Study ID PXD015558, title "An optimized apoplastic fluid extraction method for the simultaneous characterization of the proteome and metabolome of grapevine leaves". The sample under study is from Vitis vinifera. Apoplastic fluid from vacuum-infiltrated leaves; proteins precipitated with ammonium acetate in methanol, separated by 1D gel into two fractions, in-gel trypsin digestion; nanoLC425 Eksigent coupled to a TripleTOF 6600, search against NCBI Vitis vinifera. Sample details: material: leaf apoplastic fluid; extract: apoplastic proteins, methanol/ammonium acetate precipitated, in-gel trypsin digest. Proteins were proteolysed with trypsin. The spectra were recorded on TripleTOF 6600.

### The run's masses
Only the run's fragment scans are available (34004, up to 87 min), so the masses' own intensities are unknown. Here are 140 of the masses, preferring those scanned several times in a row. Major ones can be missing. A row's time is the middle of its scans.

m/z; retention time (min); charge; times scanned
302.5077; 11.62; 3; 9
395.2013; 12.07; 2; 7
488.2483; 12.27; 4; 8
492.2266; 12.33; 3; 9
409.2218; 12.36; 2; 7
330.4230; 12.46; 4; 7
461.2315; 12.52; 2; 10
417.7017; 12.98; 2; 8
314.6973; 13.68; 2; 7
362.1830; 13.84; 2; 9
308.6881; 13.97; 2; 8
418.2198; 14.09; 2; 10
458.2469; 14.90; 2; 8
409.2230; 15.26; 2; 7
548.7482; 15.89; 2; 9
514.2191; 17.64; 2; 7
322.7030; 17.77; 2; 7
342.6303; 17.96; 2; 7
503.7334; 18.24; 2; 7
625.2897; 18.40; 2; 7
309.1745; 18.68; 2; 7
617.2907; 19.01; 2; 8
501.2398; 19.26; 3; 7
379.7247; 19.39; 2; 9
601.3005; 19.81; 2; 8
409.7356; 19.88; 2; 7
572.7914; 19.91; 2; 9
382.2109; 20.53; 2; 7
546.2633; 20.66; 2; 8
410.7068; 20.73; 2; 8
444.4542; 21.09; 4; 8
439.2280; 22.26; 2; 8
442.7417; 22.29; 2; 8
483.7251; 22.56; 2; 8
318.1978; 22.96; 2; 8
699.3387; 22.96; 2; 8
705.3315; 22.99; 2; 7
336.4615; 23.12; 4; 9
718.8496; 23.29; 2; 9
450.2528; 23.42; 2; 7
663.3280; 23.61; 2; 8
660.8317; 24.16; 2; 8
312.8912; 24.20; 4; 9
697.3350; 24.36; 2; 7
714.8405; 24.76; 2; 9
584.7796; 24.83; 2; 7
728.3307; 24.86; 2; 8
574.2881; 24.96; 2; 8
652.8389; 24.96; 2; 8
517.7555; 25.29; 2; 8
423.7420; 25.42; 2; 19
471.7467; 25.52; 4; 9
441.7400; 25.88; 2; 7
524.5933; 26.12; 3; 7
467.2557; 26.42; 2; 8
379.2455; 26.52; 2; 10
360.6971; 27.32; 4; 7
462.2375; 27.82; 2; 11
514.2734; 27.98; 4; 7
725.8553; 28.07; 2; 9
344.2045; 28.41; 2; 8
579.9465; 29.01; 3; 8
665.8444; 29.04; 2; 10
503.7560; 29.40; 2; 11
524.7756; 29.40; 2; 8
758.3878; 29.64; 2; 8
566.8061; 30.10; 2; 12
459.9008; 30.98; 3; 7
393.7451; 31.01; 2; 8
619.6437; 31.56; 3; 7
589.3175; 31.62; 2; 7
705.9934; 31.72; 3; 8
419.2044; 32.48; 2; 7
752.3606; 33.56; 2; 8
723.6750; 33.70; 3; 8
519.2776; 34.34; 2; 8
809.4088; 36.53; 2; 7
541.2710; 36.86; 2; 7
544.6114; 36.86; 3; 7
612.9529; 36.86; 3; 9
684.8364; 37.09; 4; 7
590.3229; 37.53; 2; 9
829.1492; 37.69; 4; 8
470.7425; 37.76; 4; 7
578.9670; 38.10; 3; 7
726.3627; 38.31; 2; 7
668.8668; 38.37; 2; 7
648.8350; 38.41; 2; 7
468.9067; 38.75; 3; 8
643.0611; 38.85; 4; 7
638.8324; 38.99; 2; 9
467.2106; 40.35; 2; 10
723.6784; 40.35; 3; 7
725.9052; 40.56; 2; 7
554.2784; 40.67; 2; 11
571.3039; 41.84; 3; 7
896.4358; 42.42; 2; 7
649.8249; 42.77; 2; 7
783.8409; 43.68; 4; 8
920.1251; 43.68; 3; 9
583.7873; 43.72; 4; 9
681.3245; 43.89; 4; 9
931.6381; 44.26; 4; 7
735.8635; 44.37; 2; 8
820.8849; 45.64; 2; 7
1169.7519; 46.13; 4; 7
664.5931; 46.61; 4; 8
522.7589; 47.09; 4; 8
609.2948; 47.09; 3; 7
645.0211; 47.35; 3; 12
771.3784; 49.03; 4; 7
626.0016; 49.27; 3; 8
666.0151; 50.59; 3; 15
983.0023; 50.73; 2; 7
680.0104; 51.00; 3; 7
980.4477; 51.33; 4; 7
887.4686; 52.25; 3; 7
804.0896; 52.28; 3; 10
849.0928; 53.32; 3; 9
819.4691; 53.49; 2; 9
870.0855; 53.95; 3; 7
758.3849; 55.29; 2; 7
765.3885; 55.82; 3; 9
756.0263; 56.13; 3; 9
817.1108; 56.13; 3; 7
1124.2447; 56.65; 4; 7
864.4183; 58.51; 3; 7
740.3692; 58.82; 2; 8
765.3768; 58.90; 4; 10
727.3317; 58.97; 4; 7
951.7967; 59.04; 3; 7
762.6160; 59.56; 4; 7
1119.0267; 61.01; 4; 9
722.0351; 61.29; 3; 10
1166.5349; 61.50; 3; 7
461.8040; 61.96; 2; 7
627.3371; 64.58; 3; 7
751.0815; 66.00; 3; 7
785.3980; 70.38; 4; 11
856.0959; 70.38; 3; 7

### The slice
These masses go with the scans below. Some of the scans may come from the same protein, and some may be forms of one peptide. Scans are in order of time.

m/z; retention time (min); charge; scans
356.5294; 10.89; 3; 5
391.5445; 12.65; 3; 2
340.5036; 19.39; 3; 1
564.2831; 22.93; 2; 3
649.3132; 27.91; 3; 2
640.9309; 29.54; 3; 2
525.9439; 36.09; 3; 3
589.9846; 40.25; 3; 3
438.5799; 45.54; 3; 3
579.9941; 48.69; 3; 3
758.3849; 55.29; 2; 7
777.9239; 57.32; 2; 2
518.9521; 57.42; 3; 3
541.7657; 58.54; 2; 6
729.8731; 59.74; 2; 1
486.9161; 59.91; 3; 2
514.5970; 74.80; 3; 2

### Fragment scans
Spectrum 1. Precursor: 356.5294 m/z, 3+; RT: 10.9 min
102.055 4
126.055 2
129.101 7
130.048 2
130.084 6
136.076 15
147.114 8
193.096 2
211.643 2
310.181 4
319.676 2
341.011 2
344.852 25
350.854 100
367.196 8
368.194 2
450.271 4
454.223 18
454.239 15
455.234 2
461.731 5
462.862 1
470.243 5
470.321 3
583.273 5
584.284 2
Peak assignments: 102.055 is imm(E) | 129.101 is b2^2 | 130.084 is y1-17 | 136.076 is imm(Y) | 147.114 is y1 | 310.181 is y2 | 350.854 is prec-17^3 | 367.196 is y3 | 368.194 is y3+i | 454.223 is y4 | 455.234 is y4+i | 461.731 is y8-17^2 | 470.243 is y8^2 | 583.273 is y5 | 584.284 is y5+i
Candidate: KKVEESGYK
P(correct): 99%

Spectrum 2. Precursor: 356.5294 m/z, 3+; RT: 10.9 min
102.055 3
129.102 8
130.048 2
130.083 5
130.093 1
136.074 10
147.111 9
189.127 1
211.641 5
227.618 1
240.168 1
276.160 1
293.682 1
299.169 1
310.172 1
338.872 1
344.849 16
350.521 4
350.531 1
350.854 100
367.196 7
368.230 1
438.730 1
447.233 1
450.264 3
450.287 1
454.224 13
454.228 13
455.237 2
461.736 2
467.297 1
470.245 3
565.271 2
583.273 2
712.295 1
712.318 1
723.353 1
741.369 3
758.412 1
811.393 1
Same precursor as scan 1 and at about the same time. The peaks in common include that scan's b2^2, y1, y3, y4, y5 and y8^2.
Peak assignments: 102.055 is imm(E) | 129.102 is b2^2 | 130.083 is y1-17 | 136.074 is imm(Y) | 147.111 is y1 | 227.618 is y4^2 | 240.168 is b2-17 | 299.169 is b5-17^2 | 310.172 is y2 | 350.521 is prec-18^3 | 350.854 is prec-17^3 | 367.196 is y3 | 454.228 is y4 | 455.237 is y4+i | 461.736 is y8-17^2 | 467.297 is b4-18 | 470.245 is y8^2 | 565.271 is y5-18 | 583.273 is y5 | 712.318 is y6 | 741.369 is b7-17 | 758.412 is b7 | 811.393 is y7
Candidate: KKVEESGYK
P(correct): 99%

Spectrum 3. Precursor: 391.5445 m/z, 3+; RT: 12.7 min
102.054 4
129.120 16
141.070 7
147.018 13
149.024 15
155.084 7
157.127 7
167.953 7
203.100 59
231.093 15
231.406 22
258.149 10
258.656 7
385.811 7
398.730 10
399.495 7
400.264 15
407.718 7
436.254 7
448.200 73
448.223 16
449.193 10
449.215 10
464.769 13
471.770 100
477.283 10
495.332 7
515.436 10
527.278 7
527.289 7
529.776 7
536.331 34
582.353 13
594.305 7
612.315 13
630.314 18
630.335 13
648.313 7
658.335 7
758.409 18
Peak assignments: 102.054 is imm(E) | 203.100 is a2 | 231.093 is b2 | 258.149 is y4^2 | 400.264 is y3 | 436.254 is y7^2 | 471.770 is y8^2 | 527.289 is y9-18^2 | 612.315 is y5-18 | 630.314 is y5 | 630.335 is a6 | 658.335 is b6 | 758.409 is y6
Candidate: TEAIKDDRPK
P(correct): 90%

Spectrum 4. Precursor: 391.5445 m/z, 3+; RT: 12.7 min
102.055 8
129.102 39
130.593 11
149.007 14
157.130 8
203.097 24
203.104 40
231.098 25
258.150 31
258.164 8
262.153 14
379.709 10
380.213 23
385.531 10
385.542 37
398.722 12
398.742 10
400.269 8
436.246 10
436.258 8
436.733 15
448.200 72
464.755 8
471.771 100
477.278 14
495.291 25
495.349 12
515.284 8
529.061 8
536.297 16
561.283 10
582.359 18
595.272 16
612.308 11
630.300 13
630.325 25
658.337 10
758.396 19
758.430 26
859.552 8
Same precursor as scan 3 and at about the same time. The peaks in common include that scan's b2, b6, y3, y4^2, y5, y7^2 and y8^2.
Peak assignments: 102.055 is imm(E) | 129.102 is y1-18 | 203.104 is a2 | 231.098 is b2 | 258.150 is y4^2 | 379.709 is y6^2 | 385.542 is prec-18^3 | 400.269 is y3 | 436.258 is y7^2 | 471.771 is y8^2 | 515.284 is y4 | 536.297 is y9^2 | 612.308 is y5-18 | 630.325 is y5 | 658.337 is b6 | 758.430 is y6
Candidate: TEAIKDDRPK
P(correct): 90%

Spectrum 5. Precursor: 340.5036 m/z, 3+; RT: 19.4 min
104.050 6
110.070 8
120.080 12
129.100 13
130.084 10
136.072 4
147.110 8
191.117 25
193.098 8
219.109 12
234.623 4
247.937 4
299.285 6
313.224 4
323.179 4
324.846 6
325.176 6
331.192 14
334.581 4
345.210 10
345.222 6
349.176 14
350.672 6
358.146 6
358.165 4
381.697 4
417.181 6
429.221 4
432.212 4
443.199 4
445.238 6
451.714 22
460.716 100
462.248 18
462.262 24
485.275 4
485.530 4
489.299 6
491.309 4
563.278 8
Peak assignments: 110.070 is imm(H) | 129.100 is a2 | 130.084 is y1-17 | 147.110 is y1 | 350.672 is y5^2 | 358.146 is GYH internal | 417.181 is TWE internal | 432.212 is y6^2 | 451.714 is y7-18^2 | 460.716 is y7^2 | 462.248 is y3 | 563.278 is y4
Candidate: VGYHTWEK
P(correct): 95%

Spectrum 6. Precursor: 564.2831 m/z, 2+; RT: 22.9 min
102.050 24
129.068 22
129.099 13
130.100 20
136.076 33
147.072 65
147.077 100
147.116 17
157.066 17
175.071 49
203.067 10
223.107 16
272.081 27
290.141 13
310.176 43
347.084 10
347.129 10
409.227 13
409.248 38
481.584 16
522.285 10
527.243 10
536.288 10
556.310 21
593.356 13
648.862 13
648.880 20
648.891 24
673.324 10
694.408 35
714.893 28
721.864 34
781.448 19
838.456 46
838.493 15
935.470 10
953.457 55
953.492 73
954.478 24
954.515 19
Peak assignments: 129.099 is y1-18 | 136.076 is imm(Y) | 147.077 is a2 | 147.116 is y1 | 157.066 is b2-18 | 175.071 is b2 | 203.067 is SD internal | 272.081 is b3-18 | 310.176 is y2 | 347.129 is b4 | 409.248 is y3 | 593.356 is y5 | 694.408 is y6 | 781.448 is y7 | 838.456 is y8 | 935.470 is y9-18 | 953.492 is y9
Candidate: SSDGSTALVYK
P(correct): 99%

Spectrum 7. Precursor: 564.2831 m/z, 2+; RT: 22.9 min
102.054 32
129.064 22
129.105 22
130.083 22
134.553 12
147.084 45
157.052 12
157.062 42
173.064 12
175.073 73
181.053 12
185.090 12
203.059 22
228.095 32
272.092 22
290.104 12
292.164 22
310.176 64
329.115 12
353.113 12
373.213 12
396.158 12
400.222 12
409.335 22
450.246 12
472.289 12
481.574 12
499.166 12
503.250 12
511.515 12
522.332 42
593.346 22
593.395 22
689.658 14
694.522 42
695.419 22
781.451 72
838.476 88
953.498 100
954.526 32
Same precursor as scan 6 and at about the same time. Recurring here: scan 6's b2, y2, y7 and y9.
Peak assignments: 129.105 is y1-18 | 130.083 is y1-17 | 157.062 is b2-18 | 175.073 is b2 | 272.092 is b3-18 | 290.104 is b3 | 292.164 is y2-18 | 310.176 is y2 | 329.115 is b4-18 | 373.213 is STAL internal | 522.332 is y4 | 781.451 is y7 | 838.476 is y8 | 953.498 is y9
Candidate: SSDGSTALVYK
P(correct): 99%

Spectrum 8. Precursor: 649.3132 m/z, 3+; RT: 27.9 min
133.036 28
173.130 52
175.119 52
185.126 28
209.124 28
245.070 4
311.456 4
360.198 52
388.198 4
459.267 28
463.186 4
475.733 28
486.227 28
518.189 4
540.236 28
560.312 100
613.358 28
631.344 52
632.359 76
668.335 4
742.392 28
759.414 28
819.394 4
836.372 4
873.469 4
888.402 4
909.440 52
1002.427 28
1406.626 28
Peak assignments: 175.119 is y1 | 185.126 is b2 | 360.198 is y3 | 459.267 is y4 | 518.189 is LEC[Carbamidomethyl]D internal | 560.312 is y5 | 613.358 is y6-18 | 631.344 is y6 | 742.392 is y7-17 | 759.414 is y7 | 873.469 is y8
Candidate: AINGALEC[Carbamidomethyl]DGANQATVNAR via the M+1 peak
P(correct): 85%
Other candidates: AIN[Deamidated]GALEC[Carbamidomethyl]DGANQATVNAR (confidence 5%)
A deamidated peptide is hard to tell from a heavier isotope of the unmodified one.

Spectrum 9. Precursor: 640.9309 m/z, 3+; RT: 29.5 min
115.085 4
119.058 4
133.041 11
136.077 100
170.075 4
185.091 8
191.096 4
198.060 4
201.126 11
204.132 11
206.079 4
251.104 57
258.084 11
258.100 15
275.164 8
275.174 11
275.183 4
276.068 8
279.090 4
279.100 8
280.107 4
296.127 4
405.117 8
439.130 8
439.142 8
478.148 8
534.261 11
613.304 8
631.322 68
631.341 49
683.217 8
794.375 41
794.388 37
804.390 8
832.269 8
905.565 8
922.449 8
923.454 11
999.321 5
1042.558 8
Peak assignments: 133.041 is imm(C(cam)) | 136.077 is imm(Y) | 204.132 is y2 | 251.104 is a2 | 275.174 is y3 | 276.068 is C[Carbamidomethyl]D internal | 279.100 is b2 | 439.130 is b3 | 534.261 is y5 | 631.322 is y6 | 683.217 is b5 | 794.388 is y7 | 922.449 is y8 | 999.321 is b8
Candidate: DYC[Carbamidomethyl]DETNTQYPC[Carbamidomethyl]VAGK
P(correct): 99%

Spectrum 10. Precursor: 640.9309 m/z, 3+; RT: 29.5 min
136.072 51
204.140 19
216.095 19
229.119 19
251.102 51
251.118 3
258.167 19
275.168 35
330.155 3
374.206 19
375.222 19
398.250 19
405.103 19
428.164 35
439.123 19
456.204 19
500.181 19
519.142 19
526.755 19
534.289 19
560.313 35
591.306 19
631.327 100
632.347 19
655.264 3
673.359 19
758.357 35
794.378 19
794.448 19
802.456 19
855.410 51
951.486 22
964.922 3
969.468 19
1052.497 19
The same precursor as scan 9 and at about the same time. Shared peaks include that scan's b3, y3, y6 and y7.
Peak assignments: 204.140 is y2 | 251.102 is a2 | 275.168 is y3 | 405.103 is C[Carbamidomethyl]DE internal | 439.123 is b3 | 534.289 is y5 | 631.327 is y6 | 794.378 is y7
Candidate: DYC[Carbamidomethyl]DETNTQYPC[Carbamidomethyl]VAGK
P(correct): 90%

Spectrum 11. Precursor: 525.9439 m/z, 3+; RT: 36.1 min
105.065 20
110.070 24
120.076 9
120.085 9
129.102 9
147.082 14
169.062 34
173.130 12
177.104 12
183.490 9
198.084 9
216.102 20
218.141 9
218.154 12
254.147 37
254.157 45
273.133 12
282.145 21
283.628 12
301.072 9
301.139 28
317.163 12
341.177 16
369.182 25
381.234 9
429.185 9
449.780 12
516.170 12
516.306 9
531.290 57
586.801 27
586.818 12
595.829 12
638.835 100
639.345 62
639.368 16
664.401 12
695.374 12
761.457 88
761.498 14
Peak assignments: 110.070 is imm(H) | 129.102 is y1-18 | 169.062 is b2-18 | 198.084 is SQ-18 internal | 216.102 is SQ internal | 218.154 is y2 | 282.145 is b3-18 | 369.182 is b4-18 | 381.234 is y7^2 | 429.185 is QYH internal | 531.290 is y9^2 | 586.801 is y10-17^2 | 638.835 is y11^2 | 639.345 is y11^2+i | 664.401 is y6 | 695.374 is y12^2 | 761.457 is y7
Candidate: EGISQYHPISFVAK
P(correct): 90%

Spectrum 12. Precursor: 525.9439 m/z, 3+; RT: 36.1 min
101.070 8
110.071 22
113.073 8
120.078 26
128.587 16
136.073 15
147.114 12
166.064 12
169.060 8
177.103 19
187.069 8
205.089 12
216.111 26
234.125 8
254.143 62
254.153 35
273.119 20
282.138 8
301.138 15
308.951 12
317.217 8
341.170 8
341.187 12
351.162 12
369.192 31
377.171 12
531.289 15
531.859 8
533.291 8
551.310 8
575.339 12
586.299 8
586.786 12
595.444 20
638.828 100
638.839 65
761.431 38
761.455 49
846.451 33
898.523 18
Same precursor as scan 11 and at about the same time. Recurring here: scan 11's y7, y9^2 and y11^2.
Peak assignments: 101.070 is imm(Q) | 110.071 is imm(H) | 120.078 is imm(F) | 136.073 is imm(Y) | 147.114 is y1 | 169.060 is b2-18 | 187.069 is b2 | 282.138 is b3-18 | 317.217 is y3 | 531.289 is y9^2 | 533.291 is y5-18 | 551.310 is y5 | 586.299 is y10-18^2 | 586.786 is y10-17^2 | 638.839 is y11^2 | 761.455 is y7 | 898.523 is y8
Candidate: EGISQYHPISFVAK
P(correct): 99%

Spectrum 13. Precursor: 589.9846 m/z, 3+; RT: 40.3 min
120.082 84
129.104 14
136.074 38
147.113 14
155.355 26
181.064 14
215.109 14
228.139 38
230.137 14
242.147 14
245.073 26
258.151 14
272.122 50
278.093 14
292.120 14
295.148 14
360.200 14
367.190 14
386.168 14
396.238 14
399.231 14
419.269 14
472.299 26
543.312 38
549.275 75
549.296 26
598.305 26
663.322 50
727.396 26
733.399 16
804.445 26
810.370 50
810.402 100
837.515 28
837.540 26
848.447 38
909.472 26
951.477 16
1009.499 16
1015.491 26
Peak assignments: -
Candidate: unidentified

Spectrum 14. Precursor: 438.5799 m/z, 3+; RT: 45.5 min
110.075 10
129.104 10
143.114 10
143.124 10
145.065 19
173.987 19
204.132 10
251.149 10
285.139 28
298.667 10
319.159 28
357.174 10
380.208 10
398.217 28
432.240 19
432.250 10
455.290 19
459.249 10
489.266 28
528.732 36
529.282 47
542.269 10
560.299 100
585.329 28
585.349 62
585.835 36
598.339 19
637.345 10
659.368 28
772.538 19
Peak assignments: 129.104 is y1-18 | 204.132 is y2 | 251.149 is HL internal | 319.159 is y3 | 357.174 is AGLD internal | 398.217 is LFH internal | 432.240 is y4 | 489.266 is y5 | 542.269 is b5 | 560.299 is y6 | 585.329 is y11^2 | 585.835 is y11^2+i | 637.345 is b6-18 | 659.368 is y7
Candidate: GSLFHLVAGLDGK
P(correct): 99%

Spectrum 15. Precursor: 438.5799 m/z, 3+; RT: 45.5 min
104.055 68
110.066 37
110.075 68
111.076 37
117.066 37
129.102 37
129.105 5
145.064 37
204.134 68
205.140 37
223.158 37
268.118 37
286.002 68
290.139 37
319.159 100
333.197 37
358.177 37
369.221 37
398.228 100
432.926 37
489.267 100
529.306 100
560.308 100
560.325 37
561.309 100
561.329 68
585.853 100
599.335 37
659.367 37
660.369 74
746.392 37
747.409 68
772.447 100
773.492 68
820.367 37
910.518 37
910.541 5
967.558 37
Same precursor as scan 14 and at about the same time. Recurring here: scan 14's y2, y3, y5, y6 and y7.
Peak assignments: 117.066 is a2 | 129.102 is y1-18 | 145.064 is b2 | 204.134 is y2 | 319.159 is y3 | 489.267 is y5 | 560.308 is y6 | 659.367 is y7 | 772.447 is y8
Candidate: GSLFHLVAGLDGK
P(correct): 99%

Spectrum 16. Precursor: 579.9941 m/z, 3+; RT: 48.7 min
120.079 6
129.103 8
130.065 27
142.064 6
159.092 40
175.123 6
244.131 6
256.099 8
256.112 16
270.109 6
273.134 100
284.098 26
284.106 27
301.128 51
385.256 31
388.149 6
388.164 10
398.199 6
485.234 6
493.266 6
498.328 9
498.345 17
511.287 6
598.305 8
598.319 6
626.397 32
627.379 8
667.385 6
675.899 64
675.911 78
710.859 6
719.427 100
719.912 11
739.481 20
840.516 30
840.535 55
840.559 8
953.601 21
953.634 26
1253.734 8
Peak assignments: 159.092 is imm(W) | 175.123 is y1 | 244.131 is DK internal | 270.109 is PGD internal | 273.134 is a2 | 284.106 is b2-17 | 301.128 is b2 | 385.256 is y3 | 388.164 is b3 | 398.199 is PGDK internal | 498.345 is y4 | 511.287 is PGDKL internal | 626.397 is y5 | 627.379 is y11^2 | 667.385 is y12-17^2 | 675.911 is y12^2 | 719.427 is y13^2 | 739.481 is y6 | 840.535 is y7 | 953.601 is y8 | 1253.734 is y11
Candidate: NWSPGDKLTLQLPIR
P(correct): 99%

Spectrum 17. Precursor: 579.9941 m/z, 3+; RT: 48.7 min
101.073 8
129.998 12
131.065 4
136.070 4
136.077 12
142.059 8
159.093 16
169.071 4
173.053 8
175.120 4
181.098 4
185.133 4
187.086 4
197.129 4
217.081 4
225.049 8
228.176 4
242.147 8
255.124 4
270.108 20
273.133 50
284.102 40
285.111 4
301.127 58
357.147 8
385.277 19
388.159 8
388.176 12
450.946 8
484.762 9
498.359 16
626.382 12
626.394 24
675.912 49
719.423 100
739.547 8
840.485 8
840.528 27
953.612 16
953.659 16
Same precursor as scan 16 and at about the same time. Shared peaks include scan 16's b2, b3, y1, y5, y7, y8, y12^2 and y13^2.
Peak assignments: 101.073 is imm(Q) | 159.093 is imm(W) | 173.053 is GD internal | 175.120 is y1 | 242.147 is LQ internal | 270.108 is PGD internal | 273.133 is a2 | 284.102 is b2-17 | 285.111 is b2-17+i | 301.127 is b2 | 388.159 is b3 | 450.946 is y12^3 | 626.394 is y5 | 675.912 is y12^2 | 719.423 is y13^2 | 840.528 is y7 | 953.612 is y8
Candidate: NWSPGDKLTLQLPIR
P(correct): 99%

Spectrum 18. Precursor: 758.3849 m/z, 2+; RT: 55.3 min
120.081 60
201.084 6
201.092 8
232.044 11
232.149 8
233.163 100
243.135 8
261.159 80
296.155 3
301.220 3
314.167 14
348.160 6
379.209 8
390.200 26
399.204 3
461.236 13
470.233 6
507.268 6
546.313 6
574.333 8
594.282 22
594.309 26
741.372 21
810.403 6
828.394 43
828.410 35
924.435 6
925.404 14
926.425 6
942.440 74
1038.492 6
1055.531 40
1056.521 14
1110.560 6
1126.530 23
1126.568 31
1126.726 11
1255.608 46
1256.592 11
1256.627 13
Peak assignments: 120.081 is imm(F) | 201.084 is EA internal | 232.149 is y2 | 233.163 is a2 | 243.135 is LE internal | 261.159 is b2 | 314.167 is LEA internal | 379.209 is y3 | 390.200 is b3 | 461.236 is b4 | 507.268 is y4 | 574.333 is b5 | 594.309 is y5 | 741.372 is y6 | 810.403 is y7-18 | 828.394 is y7 | 924.435 is y8-18 | 925.404 is y8-17 | 942.440 is y8 | 1038.492 is y9-17 | 1055.531 is y9 | 1056.521 is y9+i | 1126.568 is y10 | 1255.608 is y11 | 1256.592 is y11+i | 1256.627 is y11+i
Candidate: FLEALNSFSQFGR
P(correct): 99%

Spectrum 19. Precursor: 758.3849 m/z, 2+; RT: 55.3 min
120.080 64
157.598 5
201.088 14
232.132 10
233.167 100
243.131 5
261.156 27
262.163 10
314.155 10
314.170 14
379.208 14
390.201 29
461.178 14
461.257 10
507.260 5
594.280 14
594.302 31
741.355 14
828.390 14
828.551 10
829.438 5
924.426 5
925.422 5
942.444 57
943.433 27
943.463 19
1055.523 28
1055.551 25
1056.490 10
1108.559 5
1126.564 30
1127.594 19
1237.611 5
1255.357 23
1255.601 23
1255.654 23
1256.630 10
The same precursor as scan 18 and at about the same time. Shared peaks include scan 18's y4, y5, y6, y7, y8, y9, y10 and y11.
Peak assignments: 120.080 is imm(F) | 201.088 is EA internal | 232.132 is y2 | 233.167 is a2 | 243.131 is LE internal | 261.156 is b2 | 262.163 is b2+i | 314.170 is LEA internal | 379.208 is y3 | 390.201 is b3 | 461.257 is b4 | 507.260 is y4 | 594.302 is y5 | 741.355 is y6 | 828.390 is y7 | 924.426 is y8-18 | 925.422 is y8-17 | 942.444 is y8 | 943.433 is y8+i | 1055.523 is y9 | 1108.559 is y10-18 | 1126.564 is y10 | 1237.611 is y11-18 | 1255.601 is y11
Candidate: FLEALNSFSQFGR
P(correct): 99%

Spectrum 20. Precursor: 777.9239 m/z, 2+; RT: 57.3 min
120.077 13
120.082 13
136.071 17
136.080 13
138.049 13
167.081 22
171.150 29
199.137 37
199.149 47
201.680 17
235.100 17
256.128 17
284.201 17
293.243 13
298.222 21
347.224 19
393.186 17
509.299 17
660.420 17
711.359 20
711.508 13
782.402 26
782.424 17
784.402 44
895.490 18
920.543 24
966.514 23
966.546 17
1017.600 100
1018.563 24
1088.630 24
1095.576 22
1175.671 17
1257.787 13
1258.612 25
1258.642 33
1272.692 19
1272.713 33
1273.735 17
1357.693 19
Peak assignments: 171.150 is a2 | 199.149 is b2 | 298.222 is b3 | 347.224 is y3
Candidate: VVVYEAIAYAESLK
P(correct): 60%
Other candidates: anything else (confidence 40%)

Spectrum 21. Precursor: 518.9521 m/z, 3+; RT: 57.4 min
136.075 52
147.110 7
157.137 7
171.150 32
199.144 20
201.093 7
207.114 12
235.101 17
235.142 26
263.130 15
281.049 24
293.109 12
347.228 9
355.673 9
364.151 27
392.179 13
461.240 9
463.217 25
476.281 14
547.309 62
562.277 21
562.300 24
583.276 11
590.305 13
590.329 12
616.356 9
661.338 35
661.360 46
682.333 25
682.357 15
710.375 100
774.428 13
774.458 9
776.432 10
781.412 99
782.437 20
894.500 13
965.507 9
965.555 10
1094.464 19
Peak assignments: 136.075 is imm(Y) | 147.110 is y1 | 171.150 is a2 | 199.144 is b2 | 293.109 is YE internal | 347.228 is y3 | 364.151 is YEA internal | 392.179 is VYE internal | 463.217 is VYEA internal | 476.281 is y4 | 547.309 is y5 | 590.329 is b5 | 661.360 is b6 | 710.375 is y6 | 774.428 is b7 | 781.412 is y7 | 894.500 is y8 | 965.507 is y9
Candidate: VVVYEAIAYAESLK
P(correct): 99%

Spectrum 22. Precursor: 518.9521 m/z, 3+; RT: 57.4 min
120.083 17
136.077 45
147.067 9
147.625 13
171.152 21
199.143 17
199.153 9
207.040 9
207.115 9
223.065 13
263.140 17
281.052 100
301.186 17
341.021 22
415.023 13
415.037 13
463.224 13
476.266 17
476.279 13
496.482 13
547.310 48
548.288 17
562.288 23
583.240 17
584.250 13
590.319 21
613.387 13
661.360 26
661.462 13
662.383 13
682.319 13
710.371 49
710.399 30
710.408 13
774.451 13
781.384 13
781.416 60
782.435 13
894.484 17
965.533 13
Same precursor as scan 21 and at about the same time. Recurring here: that scan's b2, b5, b6, y5, y6, y7 and y8.
Peak assignments: 136.077 is imm(Y) | 171.152 is a2 | 199.143 is b2 | 263.140 is VY internal | 463.224 is VYEA internal | 476.266 is y4 | 547.310 is y5 | 590.319 is b5 | 661.360 is b6 | 710.371 is y6 | 774.451 is b7 | 781.416 is y7 | 894.484 is y8 | 965.533 is y9
Candidate: VVVYEAIAYAESLK
P(correct): 99%

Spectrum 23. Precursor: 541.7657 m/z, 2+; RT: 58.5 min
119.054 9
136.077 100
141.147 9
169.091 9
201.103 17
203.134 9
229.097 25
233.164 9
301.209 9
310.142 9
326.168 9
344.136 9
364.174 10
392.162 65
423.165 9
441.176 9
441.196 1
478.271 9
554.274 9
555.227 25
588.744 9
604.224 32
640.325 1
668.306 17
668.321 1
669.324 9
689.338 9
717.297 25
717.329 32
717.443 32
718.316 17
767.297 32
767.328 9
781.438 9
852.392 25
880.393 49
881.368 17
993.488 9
Peak assignments: 136.077 is imm(Y) | 203.134 is y2 | 310.142 is PDP internal | 326.168 is b3 | 392.162 is PMY internal | 441.176 is PDPM internal | 554.274 is b5 | 555.227 is PMYY internal | 668.306 is PMYYI internal | 689.338 is a6 | 717.329 is b6 | 852.392 is a7 | 880.393 is b7 | 993.488 is b8
Candidate: LPDPMYYIA
P(correct): 90%

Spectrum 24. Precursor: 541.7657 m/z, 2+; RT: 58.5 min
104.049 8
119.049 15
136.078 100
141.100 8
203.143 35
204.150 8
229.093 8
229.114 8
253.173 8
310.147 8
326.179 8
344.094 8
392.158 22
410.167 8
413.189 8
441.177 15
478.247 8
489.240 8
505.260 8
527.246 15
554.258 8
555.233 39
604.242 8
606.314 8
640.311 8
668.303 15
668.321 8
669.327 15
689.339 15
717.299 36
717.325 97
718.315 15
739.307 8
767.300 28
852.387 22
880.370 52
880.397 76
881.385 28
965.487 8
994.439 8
Peak assignments: 136.078 is imm(Y) | 203.143 is y2 | 204.150 is y2+i | 310.147 is PDP internal | 326.179 is b3 | 441.177 is PDPM internal | 554.258 is b5 | 555.233 is PMYY internal | 604.242 is PDPMY internal | 668.321 is PMYYI internal | 689.339 is a6 | 717.325 is b6 | 880.397 is b7
Candidate: LPDPMYYIA
P(correct): 75%
Other candidates: anything else (confidence 25%)

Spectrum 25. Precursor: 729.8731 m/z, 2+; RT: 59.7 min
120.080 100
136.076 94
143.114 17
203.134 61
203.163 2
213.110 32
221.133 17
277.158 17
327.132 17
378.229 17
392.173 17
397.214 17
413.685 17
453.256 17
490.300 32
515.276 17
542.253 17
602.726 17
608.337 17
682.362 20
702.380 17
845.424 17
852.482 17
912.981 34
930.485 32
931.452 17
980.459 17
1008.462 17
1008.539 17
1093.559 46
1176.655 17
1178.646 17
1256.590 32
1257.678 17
Relative to scan 23, the neutral mass is about 376.21 Da heavier. The peaks in common include that scan's y2. Moved by the same mass: that scan's b3 to 702.380 (b6 here), b5 to 930.485 (b8 here), b6 to 1093.559 (b9 here), b7 to 1256.590 (b10 here).
Peak assignments: 120.080 is imm(F) | 136.076 is imm(Y) | 203.134 is y2 | 221.133 is a2 | 277.158 is YI internal | 327.132 is YY internal | 490.300 is b4 | 702.380 is b6 | 930.485 is b8 | 1093.559 is b9 | 1256.590 is b10
Candidate: TFKLPDPMYYIA
P(correct): 90%

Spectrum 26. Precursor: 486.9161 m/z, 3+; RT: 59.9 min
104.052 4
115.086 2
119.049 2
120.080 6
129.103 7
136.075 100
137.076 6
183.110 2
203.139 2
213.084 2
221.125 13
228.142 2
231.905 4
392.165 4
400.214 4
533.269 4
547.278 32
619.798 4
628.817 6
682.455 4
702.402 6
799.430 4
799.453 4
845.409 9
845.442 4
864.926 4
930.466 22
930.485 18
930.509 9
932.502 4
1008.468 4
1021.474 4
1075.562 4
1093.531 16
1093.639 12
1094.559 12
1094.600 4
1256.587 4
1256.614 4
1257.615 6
The same neutral mass as scan 25, at another charge and at about the same time. Shared peaks include that scan's b8, b10 and y2.
Peak assignments: 104.052 is imm(M) | 120.080 is imm(F) | 136.075 is imm(Y) | 137.076 is imm(Y)+i | 203.139 is y2 | 213.084 is PD internal | 221.125 is a2 | 392.165 is PMY internal | 400.214 is b7^2 | 547.278 is b9^2 | 619.798 is b10-18^2 | 628.817 is b10^2 | 702.402 is b6 | 799.430 is b7 | 930.466 is b8 | 1075.562 is b9-18 | 1093.531 is b9 | 1256.614 is b10
Candidate: TFKLPDPMYYIA
P(correct): 90%

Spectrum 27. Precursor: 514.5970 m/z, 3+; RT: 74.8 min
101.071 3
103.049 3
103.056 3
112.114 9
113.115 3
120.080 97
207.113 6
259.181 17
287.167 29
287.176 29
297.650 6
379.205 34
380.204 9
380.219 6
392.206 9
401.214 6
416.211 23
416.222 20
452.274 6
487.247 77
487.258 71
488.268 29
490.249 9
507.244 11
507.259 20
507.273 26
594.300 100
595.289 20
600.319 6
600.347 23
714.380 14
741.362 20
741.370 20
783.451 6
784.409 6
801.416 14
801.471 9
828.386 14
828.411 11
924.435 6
Relative to scan 18, this peptide measures about 26.01 Da heavier. Shared peaks include that scan's y3, y4, y5, y6 and y7. Shifted by that mass: that scan's b2 to 287.176, b3 to 416.222, b4 to 487.258, b5 to 600.347.
Peak assignments: 101.071 is imm(Q) | 120.080 is imm(F) | 259.181 is a2 | 287.176 is b2 | 297.650 is y5^2 | 379.205 is y3 | 380.204 is y3+i | 416.222 is b3 | 487.258 is b4 | 488.268 is b4+i | 490.249 is y4-17 | 507.273 is y4 | 594.300 is y5 | 600.347 is b5 | 714.380 is b6 | 741.370 is y6 | 784.409 is b7-17 | 801.416 is b7 | 828.411 is y7 | 924.435 is y8-18
Candidate: [Delta:H(2)C(2)]-FLEALNSFSQFGR
P(correct): 85%
Other candidates: anything else (confidence 15%)

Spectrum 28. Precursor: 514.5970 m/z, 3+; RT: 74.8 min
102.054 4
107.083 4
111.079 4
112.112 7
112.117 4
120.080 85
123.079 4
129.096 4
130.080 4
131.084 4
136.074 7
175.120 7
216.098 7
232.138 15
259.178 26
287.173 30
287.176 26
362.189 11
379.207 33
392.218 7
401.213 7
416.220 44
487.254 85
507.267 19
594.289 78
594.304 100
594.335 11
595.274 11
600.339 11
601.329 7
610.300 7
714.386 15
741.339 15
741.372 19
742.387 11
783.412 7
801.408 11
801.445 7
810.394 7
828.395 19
Same precursor as scan 27 and at about the same time. Shared peaks include that scan's b5, b6, b7, y3, y4, y5, y6 and y7.
Peak assignments: 102.054 is imm(E) | 120.080 is imm(F) | 175.120 is y1 | 216.098 is SQ internal | 232.138 is y2 | 259.178 is a2 | 287.176 is b2 | 362.189 is y3-17 | 379.207 is y3 | 416.220 is b3 | 487.254 is b4 | 507.267 is y4 | 594.304 is y5 | 600.339 is b5 | 714.386 is b6 | 741.372 is y6 | 742.387 is y6+i | 783.412 is b7-18 | 801.408 is b7 | 810.394 is y7-18 | 828.395 is y7
Candidate: [Delta:H(2)C(2)]-FLEALNSFSQFGR
P(correct): 90%

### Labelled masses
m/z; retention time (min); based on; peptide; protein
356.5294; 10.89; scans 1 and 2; KKVEESGYK; Acid phosphatase 1 (A0A438HY13)
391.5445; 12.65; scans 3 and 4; TEAIKDDRPK; Alpha-L-arabinofuranosidase B arabinose-binding domain-containing protein (A0A438HLQ2)
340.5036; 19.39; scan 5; VGYHTWEK; Acid phosphatase 1 (A0A438HY13)
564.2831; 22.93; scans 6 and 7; SSDGSTALVYK; Acid phosphatase 1 (A0A438HY13)
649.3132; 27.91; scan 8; AINGALEC[Carbamidomethyl]DGANQATVNAR via the M+1 peak; chitinase (F6HB09)
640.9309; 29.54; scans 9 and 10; DYC[Carbamidomethyl]DETNTQYPC[Carbamidomethyl]VAGK; chitinase (F6HB09)
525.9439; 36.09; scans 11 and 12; EGISQYHPISFVAK; Alpha-L-arabinofuranosidase B arabinose-binding domain-containing protein (A0A438HLQ2)
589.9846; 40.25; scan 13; not assigned; -
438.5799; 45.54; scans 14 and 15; GSLFHLVAGLDGK; Alpha-L-arabinofuranosidase B arabinose-binding domain-containing protein (A0A438HLQ2)
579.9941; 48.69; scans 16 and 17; NWSPGDKLTLQLPIR; Alpha-L-arabinofuranosidase B arabinose-binding domain-containing protein (A0A438HLQ2)
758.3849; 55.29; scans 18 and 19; FLEALNSFSQFGR; chitinase (F6HB09)
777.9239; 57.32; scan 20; VVVYEAIAYAESLK (uncertain); Acid phosphatase 1 (A0A438HY13), if the peptide is right
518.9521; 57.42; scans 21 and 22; VVVYEAIAYAESLK; Acid phosphatase 1 (A0A438HY13)
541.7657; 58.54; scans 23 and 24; LPDPMYYIA; Acid phosphatase 1 (A0A438HY13)
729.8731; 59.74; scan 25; TFKLPDPMYYIA; Acid phosphatase 1 (A0A438HY13)
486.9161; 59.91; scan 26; TFKLPDPMYYIA; Acid phosphatase 1 (A0A438HY13)
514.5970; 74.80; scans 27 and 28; [Delta:H(2)C(2)]-FLEALNSFSQFGR; chitinase (F6HB09)

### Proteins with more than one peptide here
- Scans 1, 2, 5, 6, 7, 21, 22, 23, 25 and 26: 6 peptides of Acid phosphatase 1 (APS1_19, A0A438HY13). These scans cover residues 104-117, 206-213, 219-229, 234-242 and 263-274 of its 274 residues. Scans 20 and 24 may belong here too.
- Scans 3, 4, 11, 12, 14, 15, 16 and 17: 4 peptides of Alpha-L-arabinofuranosidase B arabinose-binding domain-containing protein (CK203_038973, A0A438HLQ2). These scans cover residues 736-750, 753-762, 902-914 and 967-980 of its 1007 residues.
- Scans 8, 9, 10, 18, 19, 27 and 28: 3 peptides of chitinase (VIT_05s0094g00220, F6HB09). These scans cover residues 104-116, 153-168 and 235-253 of its 274 residues.